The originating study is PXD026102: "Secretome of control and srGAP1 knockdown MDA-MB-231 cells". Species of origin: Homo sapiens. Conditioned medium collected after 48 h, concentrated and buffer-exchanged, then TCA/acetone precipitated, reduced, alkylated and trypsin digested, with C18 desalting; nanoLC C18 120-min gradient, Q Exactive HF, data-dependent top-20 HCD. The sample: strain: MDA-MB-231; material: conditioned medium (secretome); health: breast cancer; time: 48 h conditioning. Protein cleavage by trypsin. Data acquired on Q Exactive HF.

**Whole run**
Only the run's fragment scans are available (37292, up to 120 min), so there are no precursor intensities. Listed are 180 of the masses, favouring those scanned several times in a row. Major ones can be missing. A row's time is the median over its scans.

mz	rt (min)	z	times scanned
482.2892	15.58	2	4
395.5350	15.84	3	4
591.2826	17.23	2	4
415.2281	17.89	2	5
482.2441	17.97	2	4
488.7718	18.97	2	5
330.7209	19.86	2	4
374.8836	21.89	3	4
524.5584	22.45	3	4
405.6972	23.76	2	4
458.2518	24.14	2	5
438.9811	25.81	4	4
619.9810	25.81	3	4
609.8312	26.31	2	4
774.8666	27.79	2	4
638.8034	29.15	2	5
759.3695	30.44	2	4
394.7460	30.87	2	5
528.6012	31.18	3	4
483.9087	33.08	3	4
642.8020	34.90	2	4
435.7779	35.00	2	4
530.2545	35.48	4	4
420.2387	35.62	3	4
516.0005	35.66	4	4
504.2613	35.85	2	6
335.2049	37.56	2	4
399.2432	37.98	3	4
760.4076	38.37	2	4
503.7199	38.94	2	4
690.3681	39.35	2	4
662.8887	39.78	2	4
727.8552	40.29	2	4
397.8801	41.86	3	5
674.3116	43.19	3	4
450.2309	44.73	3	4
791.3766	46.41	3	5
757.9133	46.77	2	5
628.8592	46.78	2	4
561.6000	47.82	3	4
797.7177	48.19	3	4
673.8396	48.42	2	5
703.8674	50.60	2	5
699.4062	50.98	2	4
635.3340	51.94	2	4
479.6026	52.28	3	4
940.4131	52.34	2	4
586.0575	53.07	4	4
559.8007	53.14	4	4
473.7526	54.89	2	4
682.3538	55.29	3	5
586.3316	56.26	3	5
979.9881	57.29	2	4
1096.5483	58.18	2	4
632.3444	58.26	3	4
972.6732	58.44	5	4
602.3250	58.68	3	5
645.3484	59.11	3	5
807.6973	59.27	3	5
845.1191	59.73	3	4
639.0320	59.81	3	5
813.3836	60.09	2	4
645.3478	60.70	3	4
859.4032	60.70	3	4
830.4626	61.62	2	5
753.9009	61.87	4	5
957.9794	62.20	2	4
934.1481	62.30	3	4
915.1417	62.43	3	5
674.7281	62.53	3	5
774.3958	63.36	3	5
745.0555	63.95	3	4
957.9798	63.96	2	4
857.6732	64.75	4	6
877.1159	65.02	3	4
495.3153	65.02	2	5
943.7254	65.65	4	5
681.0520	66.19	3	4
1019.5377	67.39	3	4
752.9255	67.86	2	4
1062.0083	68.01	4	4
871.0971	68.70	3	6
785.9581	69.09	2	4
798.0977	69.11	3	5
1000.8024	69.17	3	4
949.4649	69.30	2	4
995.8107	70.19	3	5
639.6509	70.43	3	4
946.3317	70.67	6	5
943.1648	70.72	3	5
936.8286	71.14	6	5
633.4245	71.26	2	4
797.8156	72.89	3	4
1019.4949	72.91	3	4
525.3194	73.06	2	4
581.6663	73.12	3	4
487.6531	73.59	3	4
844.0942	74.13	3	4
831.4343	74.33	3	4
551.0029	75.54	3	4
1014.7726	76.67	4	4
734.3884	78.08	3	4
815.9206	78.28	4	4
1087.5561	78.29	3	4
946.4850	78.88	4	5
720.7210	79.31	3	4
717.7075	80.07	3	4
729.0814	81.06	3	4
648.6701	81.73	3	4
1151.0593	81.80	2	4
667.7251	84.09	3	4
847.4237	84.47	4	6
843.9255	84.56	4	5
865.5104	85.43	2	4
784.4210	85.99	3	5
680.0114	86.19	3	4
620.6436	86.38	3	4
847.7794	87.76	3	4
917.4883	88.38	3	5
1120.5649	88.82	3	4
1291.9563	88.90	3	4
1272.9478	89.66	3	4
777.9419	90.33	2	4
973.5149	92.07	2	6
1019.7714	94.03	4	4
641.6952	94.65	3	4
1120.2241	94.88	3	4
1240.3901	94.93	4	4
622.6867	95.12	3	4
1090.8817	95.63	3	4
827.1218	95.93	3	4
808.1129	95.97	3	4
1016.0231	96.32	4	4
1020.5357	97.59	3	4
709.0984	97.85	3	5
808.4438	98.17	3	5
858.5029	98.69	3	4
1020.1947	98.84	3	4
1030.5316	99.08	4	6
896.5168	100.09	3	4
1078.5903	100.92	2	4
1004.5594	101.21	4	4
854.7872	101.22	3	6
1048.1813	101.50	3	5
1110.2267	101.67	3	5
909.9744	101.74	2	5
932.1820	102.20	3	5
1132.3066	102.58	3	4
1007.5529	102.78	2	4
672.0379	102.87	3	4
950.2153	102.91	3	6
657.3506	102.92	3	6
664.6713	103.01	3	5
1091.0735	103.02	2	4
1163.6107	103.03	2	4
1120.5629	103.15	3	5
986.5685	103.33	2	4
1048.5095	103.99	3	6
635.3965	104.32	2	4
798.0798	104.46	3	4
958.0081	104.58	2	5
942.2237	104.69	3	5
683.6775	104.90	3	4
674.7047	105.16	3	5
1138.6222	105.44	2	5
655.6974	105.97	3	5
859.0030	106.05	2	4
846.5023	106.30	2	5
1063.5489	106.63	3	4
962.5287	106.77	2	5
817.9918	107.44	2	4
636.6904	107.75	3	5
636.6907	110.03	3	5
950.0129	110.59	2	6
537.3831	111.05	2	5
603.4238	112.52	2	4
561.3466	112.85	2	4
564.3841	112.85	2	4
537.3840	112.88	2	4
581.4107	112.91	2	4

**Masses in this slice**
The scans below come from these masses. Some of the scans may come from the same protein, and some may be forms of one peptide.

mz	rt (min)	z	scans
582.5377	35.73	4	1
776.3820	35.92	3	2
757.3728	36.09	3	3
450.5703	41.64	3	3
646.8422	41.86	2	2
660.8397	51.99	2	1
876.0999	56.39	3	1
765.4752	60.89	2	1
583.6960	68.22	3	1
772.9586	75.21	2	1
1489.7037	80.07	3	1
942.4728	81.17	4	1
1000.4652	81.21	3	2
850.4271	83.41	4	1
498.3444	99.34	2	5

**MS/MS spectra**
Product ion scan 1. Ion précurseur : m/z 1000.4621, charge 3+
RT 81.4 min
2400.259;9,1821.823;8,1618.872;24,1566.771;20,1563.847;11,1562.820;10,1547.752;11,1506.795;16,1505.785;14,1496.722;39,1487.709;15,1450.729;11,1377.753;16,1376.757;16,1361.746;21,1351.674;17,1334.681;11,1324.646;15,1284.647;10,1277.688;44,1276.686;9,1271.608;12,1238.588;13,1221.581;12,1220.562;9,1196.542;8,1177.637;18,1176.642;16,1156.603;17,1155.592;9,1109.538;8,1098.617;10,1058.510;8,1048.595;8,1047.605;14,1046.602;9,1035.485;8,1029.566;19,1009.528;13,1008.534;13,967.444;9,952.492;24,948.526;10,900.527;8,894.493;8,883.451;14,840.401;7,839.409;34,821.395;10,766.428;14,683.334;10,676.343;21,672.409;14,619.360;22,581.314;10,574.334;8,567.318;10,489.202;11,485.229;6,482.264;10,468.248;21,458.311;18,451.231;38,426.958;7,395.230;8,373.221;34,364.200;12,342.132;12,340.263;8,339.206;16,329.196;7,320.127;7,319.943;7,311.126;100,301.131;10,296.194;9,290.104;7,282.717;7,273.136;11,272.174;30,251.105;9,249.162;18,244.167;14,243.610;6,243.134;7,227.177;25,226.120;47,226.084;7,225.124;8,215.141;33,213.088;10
Suggested sequence: EIGLWFHPEELVDYTSC[+57.0215]AQNWIYE
Reliability: 90%
Also possible: -
Identified fragments:
- y2, 311.13
- b2, 243.13
- b7, 883.45
- b9, 1109.54
- b10, 1238.59
- b11, 1351.67
- b11++, 676.34
- b12, 1450.73
- b2-H2O, 225.12
- b4-H2O, 395.23
- b5-H2O, 581.31
- b10-H2O, 1220.56
- b13-H2O, 1547.75
- a2, 215.14

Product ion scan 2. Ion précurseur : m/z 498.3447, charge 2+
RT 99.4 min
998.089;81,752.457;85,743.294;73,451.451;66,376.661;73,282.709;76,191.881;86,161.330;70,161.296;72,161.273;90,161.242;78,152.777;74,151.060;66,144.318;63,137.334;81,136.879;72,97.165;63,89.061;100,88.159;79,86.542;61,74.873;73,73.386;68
Suggested sequence: none found

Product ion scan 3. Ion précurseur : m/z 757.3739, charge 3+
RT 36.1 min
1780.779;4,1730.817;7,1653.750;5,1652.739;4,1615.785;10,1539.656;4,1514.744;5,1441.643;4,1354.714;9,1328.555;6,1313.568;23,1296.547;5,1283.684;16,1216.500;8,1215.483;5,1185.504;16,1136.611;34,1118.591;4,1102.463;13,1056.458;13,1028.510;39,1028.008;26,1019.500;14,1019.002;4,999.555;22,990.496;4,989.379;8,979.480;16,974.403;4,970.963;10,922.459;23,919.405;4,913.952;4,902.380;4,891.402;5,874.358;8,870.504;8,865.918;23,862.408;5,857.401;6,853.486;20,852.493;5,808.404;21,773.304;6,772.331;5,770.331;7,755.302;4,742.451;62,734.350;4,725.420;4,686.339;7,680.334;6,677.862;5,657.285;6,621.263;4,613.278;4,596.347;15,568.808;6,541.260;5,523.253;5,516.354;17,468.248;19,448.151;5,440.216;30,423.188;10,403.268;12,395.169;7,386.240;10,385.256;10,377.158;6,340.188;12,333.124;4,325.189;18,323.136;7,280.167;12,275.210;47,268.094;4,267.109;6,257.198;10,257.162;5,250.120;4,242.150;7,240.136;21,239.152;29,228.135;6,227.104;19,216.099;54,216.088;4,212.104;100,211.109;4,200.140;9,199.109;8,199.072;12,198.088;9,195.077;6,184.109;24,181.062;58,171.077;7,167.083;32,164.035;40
Suggested sequence: SQPNLDTC[+57.0215]AFHEQPELQKK
Reliability: 99%
Also possible: -
Identified fragments:
- y2, 275.21
- y3, 403.27
- y4, 516.35
- y6, 742.45
- y7, 870.50
- y8, 999.56
- y9, 1136.61
- y9++, 568.81
- y10, 1283.68
- y11, 1354.71
- y11++, 677.86
- y12, 1514.74
- y13, 1615.79
- y13++, 808.40
- y14, 1730.82
- y14++, 865.92
- y15++, 922.46
- y16++, 979.48
- y17++, 1028.01
- b2, 216.10
- y2-H2O, 257.20
- y3-H2O, 385.26
- y3-NH3, 386.24
- y6-NH3, 725.42
- y7-H2O, 852.49
- y7-NH3, 853.49
- y9-H2O, 1118.59
- y14-NH3++, 857.40
- y15-NH3++, 913.95
- y16-NH3++, 970.96
- y17-H2O++, 1019.00
- y17-NH3++, 1019.50
- b2-H2O, 198.09
- b2-NH3, 199.07
- b5-NH3, 523.25
- int. PNL, 325.19
- int. TC[+57.0215]A, 333.12
- int. PEL, 340.19
- int. HEQ-H2O, 377.16
- int. HEQ, 395.17
- int. PNLD, 440.22
- int. DTC[+57.0215]A, 448.15
- int. QPEL, 468.25
- int. PNLDT, 541.26
- int. PELQK, 596.35
- y17++ isotope, 1028.51

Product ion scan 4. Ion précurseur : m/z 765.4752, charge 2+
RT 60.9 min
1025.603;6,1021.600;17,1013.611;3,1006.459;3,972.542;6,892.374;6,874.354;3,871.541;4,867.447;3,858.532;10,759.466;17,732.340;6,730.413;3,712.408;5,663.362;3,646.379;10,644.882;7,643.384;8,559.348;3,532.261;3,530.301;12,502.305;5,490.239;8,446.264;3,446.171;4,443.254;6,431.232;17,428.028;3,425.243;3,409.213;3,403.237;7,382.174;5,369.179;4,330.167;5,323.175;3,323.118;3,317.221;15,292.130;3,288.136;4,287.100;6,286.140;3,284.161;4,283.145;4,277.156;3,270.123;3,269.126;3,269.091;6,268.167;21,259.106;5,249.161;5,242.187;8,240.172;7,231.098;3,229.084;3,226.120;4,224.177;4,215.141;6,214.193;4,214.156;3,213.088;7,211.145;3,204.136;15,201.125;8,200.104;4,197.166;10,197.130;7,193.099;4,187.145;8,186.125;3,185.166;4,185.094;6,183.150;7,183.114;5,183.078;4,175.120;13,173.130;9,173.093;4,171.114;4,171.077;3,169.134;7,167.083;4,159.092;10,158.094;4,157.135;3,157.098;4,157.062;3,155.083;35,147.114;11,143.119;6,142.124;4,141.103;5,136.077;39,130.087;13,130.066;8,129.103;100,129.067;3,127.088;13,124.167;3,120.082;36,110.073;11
Suggested sequence: KIPGIYVLSLEIGK
Reliability: 99%
Also possible: -
Identified fragments:
- y1, 147.11
- y2, 204.14
- y3, 317.22
- y4, 446.26
- y5, 559.35
- y6, 646.38
- y7, 759.47
- y8, 858.53
- y9, 1021.60
- y12++, 644.88
- b2, 242.19
- y1-H2O, 129.10
- y1-NH3, 130.09
- y2-H2O, 186.13
- b2-H2O, 224.18
- a2, 214.19
- int. IPG, 268.17
- int. SLE, 330.17
- int. PGIY, 431.23
- int. LSLE, 443.25
- int. PGIYV, 530.30
- int. PGIYVL, 643.38
- immonium Y, 136.08

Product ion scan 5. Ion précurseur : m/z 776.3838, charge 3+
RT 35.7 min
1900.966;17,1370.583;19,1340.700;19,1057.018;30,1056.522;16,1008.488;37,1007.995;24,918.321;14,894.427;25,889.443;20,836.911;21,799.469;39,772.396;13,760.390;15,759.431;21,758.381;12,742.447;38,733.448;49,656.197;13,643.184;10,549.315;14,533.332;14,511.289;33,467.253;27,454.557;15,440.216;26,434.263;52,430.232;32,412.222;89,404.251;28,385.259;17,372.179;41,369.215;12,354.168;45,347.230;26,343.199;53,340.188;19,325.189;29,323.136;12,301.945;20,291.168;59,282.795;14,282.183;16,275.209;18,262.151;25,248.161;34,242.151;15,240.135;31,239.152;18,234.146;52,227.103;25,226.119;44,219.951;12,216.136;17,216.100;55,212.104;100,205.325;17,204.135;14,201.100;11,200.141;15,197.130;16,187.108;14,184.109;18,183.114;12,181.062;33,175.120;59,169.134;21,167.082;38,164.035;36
Suggested sequence: SQPNLDTC[+57.0215]AFH[+57.0215]EQPELQKK
Reliability: 25%
Also possible: SQPNLDTC[+57.0215]AFHEQPE[+57.0215]LQKK 5%; SQPNLDTC[+57.0215]AFHE[+57.0215]QPELQKK 5%
The peaks do not settle the modification site.
Identified fragments (top candidate):
- y2, 275.21
- y6, 742.45
- y10, 1340.70
- y13++, 836.91
- y14++, 894.43
- y15, 1900.97
- y16++, 1008.00
- y17++, 1056.52
- b2, 216.10
- y3-H2O, 385.26
- y16++ isotope, 1008.49
- y17++ isotope, 1057.02

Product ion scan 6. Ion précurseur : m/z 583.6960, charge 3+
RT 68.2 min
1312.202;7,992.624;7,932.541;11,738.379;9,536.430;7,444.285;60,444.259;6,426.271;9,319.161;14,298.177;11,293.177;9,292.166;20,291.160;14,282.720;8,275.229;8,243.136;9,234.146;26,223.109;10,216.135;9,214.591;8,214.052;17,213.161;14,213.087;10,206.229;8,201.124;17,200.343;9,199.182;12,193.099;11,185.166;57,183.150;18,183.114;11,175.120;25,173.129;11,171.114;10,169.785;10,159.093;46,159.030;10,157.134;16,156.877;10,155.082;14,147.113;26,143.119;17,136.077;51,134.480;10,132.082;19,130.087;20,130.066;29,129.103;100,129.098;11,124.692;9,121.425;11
Suggested sequence: VILSYKLDFLIPLSK
Reliability: 90%
Also possible: -
Identified fragments:
- y1, 147.11
- y2, 234.15
- y4, 444.29
- b2, 213.16
- b8, 932.54
- y1-H2O, 129.10
- y1-NH3, 130.09
- y2-H2O, 216.14
- y4-H2O, 426.27
- a2, 185.17
- int. PLS, 298.18
- immonium Y, 136.08

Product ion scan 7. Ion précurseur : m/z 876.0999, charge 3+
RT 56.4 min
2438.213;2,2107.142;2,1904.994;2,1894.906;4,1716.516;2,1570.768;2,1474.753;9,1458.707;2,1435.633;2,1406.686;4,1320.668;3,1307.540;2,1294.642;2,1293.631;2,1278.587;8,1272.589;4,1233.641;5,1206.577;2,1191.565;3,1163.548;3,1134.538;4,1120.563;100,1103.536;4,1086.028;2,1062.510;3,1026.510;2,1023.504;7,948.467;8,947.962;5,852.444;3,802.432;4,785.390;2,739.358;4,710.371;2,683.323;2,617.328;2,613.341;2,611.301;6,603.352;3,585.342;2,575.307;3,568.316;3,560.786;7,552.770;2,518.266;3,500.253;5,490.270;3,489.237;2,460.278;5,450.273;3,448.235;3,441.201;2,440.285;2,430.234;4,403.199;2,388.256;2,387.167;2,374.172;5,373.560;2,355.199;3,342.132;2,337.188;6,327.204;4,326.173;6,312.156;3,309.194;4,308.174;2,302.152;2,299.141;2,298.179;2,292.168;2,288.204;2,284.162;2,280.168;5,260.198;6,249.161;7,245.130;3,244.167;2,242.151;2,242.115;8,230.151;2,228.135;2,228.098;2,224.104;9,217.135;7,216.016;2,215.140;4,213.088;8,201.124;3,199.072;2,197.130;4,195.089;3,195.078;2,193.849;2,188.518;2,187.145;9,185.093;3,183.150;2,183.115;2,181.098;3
Suggested sequence: ITSGPFEPDLYKSEMEVQDAELK
Reliability: 99%
Also possible: -
Identified fragments:
- y2, 260.20
- y4, 460.28
- y5, 575.31
- y7, 802.43
- y9, 1062.51
- y10, 1191.57
- y11, 1278.59
- y12, 1406.69
- y13++, 785.39
- y16, 1894.91
- y16++, 947.96
- y18++, 1086.03
- y19++, 1134.54
- y21++, 1206.58
- b2, 215.14
- b2-H2O, 197.13
- b3-H2O, 284.16
- a2, 187.15
- y16++ isotope, 948.47

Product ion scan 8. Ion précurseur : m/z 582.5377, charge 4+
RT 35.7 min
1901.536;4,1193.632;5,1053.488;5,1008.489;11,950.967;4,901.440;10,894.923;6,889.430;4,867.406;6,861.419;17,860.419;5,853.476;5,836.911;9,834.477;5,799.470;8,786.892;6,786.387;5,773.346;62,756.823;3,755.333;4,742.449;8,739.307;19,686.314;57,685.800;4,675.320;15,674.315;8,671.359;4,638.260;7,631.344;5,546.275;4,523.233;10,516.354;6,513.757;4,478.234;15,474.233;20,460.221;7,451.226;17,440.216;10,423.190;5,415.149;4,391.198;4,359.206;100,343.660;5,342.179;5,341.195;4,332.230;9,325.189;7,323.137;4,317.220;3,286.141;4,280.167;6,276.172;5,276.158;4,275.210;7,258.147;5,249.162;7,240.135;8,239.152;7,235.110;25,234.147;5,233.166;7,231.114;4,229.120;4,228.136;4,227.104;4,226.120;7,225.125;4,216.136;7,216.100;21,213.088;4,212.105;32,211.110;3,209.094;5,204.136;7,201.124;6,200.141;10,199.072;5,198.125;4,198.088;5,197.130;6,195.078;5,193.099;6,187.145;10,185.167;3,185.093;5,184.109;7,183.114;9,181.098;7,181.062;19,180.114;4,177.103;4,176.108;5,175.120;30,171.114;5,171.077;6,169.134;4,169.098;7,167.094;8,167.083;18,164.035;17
Suggested sequence: SQPNLDTC[+57.0215]AFH[+57.0215]EQPELQKK
Reliability: 30%
Also possible: SQPNLDTC[+57.0215]AFHE[+57.0215]QPELQKK 5%
The peaks do not settle the modification site.
Identified fragments (top candidate):
- y2, 275.21
- y4, 516.35
- y6, 742.45
- y9, 1193.63
- y12++, 786.39
- y13++, 836.91
- y15++, 950.97
- b2, 216.10
- y7-NH3, 853.48
- b2-H2O, 198.09
- b2-NH3, 199.07
- y12++ isotope, 786.89

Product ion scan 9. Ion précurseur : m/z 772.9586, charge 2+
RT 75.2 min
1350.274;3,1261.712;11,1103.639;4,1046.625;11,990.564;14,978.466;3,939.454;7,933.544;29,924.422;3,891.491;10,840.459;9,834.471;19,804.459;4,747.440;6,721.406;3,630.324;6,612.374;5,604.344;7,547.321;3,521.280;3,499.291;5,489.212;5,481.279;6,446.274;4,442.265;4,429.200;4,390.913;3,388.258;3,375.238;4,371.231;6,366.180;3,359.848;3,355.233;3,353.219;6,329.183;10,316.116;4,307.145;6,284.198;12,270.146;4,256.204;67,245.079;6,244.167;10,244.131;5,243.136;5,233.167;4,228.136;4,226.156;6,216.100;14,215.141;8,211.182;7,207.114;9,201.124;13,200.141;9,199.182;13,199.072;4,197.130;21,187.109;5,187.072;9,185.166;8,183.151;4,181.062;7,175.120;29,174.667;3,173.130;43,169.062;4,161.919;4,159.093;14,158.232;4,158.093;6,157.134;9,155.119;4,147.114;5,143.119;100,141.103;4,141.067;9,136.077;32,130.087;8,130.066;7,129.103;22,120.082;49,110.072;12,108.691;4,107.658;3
Suggested sequence: [+57.0215]-LISQIVSSITASLR
Reliability: 75%
Also possible: -
Identified fragments:
- y1, 175.12
- y3, 375.24
- y4, 446.27
- y5, 547.32
- y7, 747.44
- y8, 834.47
- y9, 933.54
- y10, 1046.63
- y12, 1261.71
- b2, 284.20
- b3, 371.23
- b4, 499.29
- b5, 612.37
- y1-NH3, 158.09
- b3-H2O, 353.22
- b4-H2O, 481.28
- a1, 143.12
- a2, 256.20
- int. ISQ, 329.18
- int. ISQI, 442.27

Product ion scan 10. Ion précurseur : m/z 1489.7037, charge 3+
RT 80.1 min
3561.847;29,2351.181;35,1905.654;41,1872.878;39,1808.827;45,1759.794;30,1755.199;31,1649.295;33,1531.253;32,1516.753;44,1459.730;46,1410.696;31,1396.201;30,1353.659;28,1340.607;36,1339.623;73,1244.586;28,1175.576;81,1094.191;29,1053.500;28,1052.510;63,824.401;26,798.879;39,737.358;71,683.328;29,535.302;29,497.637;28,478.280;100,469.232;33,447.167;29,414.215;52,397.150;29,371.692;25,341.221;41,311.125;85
Suggested sequence: NIIHGSDSVESAEKEIGLWFHPEELVDYTSC[+57.0215]AQNWIYE selected as M+1
Reliability: 80%
Also possible: NIIHGSDSVESAEKEIGLWFHPEELVDYTSC[+57.0215]AQN[+0.9840]WIYE 10%
The 1 Da shift has two readings: isotope or deamidation.
Identified fragments (top candidate):
- y2, 311.13
- b3, 341.22
- b4, 478.28
- b5, 535.30
- b7, 737.36
- b8, 824.40
- b10, 1052.51
- b13, 1339.62
- b15++, 798.88
- b21++, 1175.58
- b27++, 1516.75
- int. HGSD, 397.15
- int. NWI, 414.22
- int. SC[+57.0215]AQ, 447.17
- int. PEEL, 469.23
- int. PEELVD, 683.33

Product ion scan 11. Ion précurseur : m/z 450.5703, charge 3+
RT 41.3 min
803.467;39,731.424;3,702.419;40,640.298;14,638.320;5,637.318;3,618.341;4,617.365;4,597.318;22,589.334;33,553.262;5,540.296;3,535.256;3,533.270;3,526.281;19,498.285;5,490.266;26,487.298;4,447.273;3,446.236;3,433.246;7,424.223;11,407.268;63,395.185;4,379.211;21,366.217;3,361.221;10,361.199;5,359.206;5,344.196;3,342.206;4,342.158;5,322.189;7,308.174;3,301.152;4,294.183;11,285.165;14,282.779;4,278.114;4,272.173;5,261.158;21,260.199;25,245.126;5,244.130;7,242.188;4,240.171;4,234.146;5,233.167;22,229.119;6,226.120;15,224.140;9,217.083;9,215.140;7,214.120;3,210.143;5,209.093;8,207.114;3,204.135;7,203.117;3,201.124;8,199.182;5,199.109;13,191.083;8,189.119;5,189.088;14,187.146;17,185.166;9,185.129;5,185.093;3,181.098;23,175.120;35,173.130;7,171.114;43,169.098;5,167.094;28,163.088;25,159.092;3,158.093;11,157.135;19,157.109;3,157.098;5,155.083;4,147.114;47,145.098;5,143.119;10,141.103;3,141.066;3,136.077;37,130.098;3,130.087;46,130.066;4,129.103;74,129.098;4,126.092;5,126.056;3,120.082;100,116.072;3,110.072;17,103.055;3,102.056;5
Suggested sequence: ALH[+57.0215]FAISEYNK
Reliability: 65%
Also possible: [+57.0215]-ALHFAISEYNK 10%
The peaks do not settle the modification site.
Identified fragments (top candidate):
- y1, 147.11
- y2, 261.16
- y3, 424.22
- y4, 553.26
- y5, 640.30
- b2, 185.13
- b3, 379.21
- b4, 526.28
- b5, 597.32
- y1-H2O, 129.10
- y1-NH3, 130.09
- y2-NH3, 244.13
- y4-H2O, 535.26
- b3-H2O, 361.20
- a2, 157.14
- a4, 498.29
- immonium E, 102.06
- immonium H, 110.07
- immonium F, 120.08
- immonium Y, 136.08

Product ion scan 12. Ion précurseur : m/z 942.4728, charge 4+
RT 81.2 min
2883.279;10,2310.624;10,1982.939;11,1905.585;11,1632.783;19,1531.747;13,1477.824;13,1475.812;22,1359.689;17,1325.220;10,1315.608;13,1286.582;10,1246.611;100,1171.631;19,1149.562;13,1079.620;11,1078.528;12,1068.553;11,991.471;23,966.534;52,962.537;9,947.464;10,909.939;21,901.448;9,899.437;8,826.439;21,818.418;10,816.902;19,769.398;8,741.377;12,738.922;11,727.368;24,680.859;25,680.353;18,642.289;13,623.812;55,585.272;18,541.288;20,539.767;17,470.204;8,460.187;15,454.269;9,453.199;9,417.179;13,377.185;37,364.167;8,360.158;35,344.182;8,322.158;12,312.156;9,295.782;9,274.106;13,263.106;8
Suggested sequence: TLESLLSGLGPAGPFDMVYWTGDIPAHDVWHQTR
Reliability: 90%
Also possible: -
Identified fragments:
- y4, 541.29
- y5, 727.37
- y6, 826.44
- y8, 1078.53
- y8++, 539.77
- y9, 1149.56
- y10, 1246.61
- y10++, 623.81
- y11, 1359.69
- y11++, 680.35
- y13, 1531.75
- y14, 1632.78
- y14++, 816.90
- y15++, 909.94
- y16++, 991.47
- b3, 344.18
- int. FD, 263.11
- int. TGD, 274.11
- int. PFD, 360.16
- int. GPFD, 417.18
- int. WTGD, 460.19
- int. PAGPFD, 585.27
- y11++ isotope, 680.86

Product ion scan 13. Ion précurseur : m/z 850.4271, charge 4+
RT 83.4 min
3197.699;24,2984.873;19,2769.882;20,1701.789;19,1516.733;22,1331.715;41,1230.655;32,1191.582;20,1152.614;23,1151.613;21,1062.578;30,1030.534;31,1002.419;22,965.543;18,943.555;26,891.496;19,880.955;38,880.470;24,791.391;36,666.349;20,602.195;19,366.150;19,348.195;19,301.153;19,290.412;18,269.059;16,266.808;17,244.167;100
Suggested sequence: TLMEDVENSFFLNVNSQVTTVC[+57.0215]QALAKDPK
Reliability: 60%
Also possible: -
Identified fragments:
- y2, 244.17
- y9, 1030.53
- y11, 1230.66
- y12, 1331.72
- y12++, 666.35
- y16++, 880.47
- b9-NH3, 1002.42
- int. VNS, 301.15

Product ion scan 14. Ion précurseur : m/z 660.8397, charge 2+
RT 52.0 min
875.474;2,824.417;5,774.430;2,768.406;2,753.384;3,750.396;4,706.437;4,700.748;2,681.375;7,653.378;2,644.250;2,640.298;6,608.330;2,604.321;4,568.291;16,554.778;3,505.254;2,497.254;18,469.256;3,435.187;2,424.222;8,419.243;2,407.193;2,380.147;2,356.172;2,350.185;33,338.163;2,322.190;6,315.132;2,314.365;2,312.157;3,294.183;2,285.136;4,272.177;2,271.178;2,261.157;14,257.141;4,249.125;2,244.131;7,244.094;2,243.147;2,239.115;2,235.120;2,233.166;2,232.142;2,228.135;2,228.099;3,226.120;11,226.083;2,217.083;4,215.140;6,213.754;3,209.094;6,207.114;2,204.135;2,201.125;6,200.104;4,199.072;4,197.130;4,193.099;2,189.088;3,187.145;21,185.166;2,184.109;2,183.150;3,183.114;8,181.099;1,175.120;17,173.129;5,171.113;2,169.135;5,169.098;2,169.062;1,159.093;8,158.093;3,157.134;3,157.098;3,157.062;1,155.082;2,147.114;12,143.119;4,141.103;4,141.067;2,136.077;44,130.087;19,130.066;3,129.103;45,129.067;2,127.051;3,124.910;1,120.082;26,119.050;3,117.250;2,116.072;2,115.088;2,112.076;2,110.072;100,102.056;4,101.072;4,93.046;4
Suggested sequence: [+27.9949]-ALHFAISEYNK
Reliability: 85%
Also possible: -
Identified fragments:
- y1, 147.11
- y2, 261.16
- y3, 424.22
- y5, 640.30
- y6, 753.38
- y7, 824.42
- y9++, 554.78
- b3, 350.19
- b4, 497.25
- b5, 568.29
- b6, 681.38
- b7, 768.41
- y1-H2O, 129.10
- y1-NH3, 130.09
- y2-H2O, 243.15
- y2-NH3, 244.13
- y3-NH3, 407.19
- b7-H2O, 750.40
- a3, 322.19
- a4, 469.26
- a6, 653.38
- int. IS-CO, 173.13
- int. IS-H2O, 183.11
- int. SE-CO, 189.09
- int. SE-H2O, 199.07
- int. IS, 201.13
- int. SE, 217.08
- int. HF-CO, 257.14
- int. HF, 285.14
- int. HFA, 356.17
- int. SEY, 380.15
- immonium E, 102.06
- immonium H, 110.07
- immonium F, 120.08
- immonium Y, 136.08

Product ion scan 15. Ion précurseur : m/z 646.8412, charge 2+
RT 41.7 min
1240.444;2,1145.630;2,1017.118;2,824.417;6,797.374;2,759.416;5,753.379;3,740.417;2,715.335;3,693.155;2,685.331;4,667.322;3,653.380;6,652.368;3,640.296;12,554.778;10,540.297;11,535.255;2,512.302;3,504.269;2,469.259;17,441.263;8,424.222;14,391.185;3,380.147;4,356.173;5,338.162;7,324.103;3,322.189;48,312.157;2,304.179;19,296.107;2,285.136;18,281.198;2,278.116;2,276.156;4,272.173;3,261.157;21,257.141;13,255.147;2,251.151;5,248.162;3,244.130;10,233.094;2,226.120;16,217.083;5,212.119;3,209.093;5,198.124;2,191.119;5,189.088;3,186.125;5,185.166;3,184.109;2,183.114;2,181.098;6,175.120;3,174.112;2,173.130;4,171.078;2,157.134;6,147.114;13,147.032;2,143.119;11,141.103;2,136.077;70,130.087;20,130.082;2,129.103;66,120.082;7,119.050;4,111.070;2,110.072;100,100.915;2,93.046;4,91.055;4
Against scan 14, this peptide measures about 28.00 Da lighter. The peaks in common include scan 14's y1, y2, y3, y5, y6, y7 and y9++. Moved by the same mass: that scan's b3 to 322.19, b4 to 469.26, b5 to 540.30, b6 to 653.38, b7 to 740.42.
Suggested sequence: ALHFAISEYNK
Reliability: 99%
Also possible: -
Identified fragments:
- y1, 147.11
- y2, 261.16
- y3, 424.22
- y5, 640.30
- y6, 753.38
- y7, 824.42
- y9++, 554.78
- b3, 322.19
- b4, 469.26
- b5, 540.30
- b6, 653.38
- b7, 740.42
- y1-H2O, 129.10
- y1-NH3, 130.09
- y2-NH3, 244.13
- y4-H2O, 535.26
- b3-H2O, 304.18
- a2, 157.13
- a4, 441.26
- a5, 512.30
- int. SE-CO, 189.09
- int. SE, 217.08
- int. LH, 251.15
- int. HF-CO, 257.14
- int. YN, 278.12
- int. HF, 285.14
- int. HFA, 356.17
- int. SEY, 380.15
- immonium H, 110.07
- immonium F, 120.08
- immonium Y, 136.08

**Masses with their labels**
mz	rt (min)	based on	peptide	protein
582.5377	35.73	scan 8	SQPNLDTC[+57.0215]AFH[+57.0215]EQPELQKK (only a guess)	CST1 (or a close relative), if the peptide is right
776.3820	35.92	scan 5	SQPNLDTC[+57.0215]AFH[+57.0215]EQPELQKK (only a guess)	CST1 (or a close relative), if the peptide is right
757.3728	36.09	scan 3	SQPNLDTC[+57.0215]AFHEQPELQKK	CST1 (or a close relative)
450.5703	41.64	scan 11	ALH[+57.0215]FAISEYNK (uncertain)	CST1 (or a close relative), if the peptide is right
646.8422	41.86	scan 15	ALHFAISEYNK	CST1 (or a close relative)
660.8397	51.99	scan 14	[+27.9949]-ALHFAISEYNK	CST1 (or a close relative)
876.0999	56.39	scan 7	ITSGPFEPDLYKSEMEVQDAELK	PA2G4
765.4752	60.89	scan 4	KIPGIYVLSLEIGK	PPT1
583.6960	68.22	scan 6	VILSYKLDFLIPLSK	GCLC
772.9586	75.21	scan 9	[+57.0215]-LISQIVSSITASLR (uncertain)	TUBA1B (or a close relative), if the peptide is right
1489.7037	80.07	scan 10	NIIHGSDSVESAEKEIGLWFHPEELVDYTSC[+57.0215]AQNWIYE selected as M+1 (uncertain)	NME1
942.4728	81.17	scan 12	TLESLLSGLGPAGPFDMVYWTGDIPAHDVWHQTR	SMPD1
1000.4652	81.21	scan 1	EIGLWFHPEELVDYTSC[+57.0215]AQNWIYE	NME1
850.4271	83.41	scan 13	TLMEDVENSFFLNVNSQVTTVC[+57.0215]QALAKDPK (uncertain)	PPT1, if the peptide is right
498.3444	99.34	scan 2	no label	-

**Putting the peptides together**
- Scans 1 and 10: 2 peptides of Nucleoside diphosphate kinase A (NME1, P15531). These scans cover residues 115-152 of its 152 residues.
- Scans 3, 14 and 15: 2 peptides of Cystatin-SN (CST1, P01037). These scans cover residues 47-57 and 97-115 of its 141 residues. Each could also come from a close relative. Scans 5, 8 and 11 may belong here too.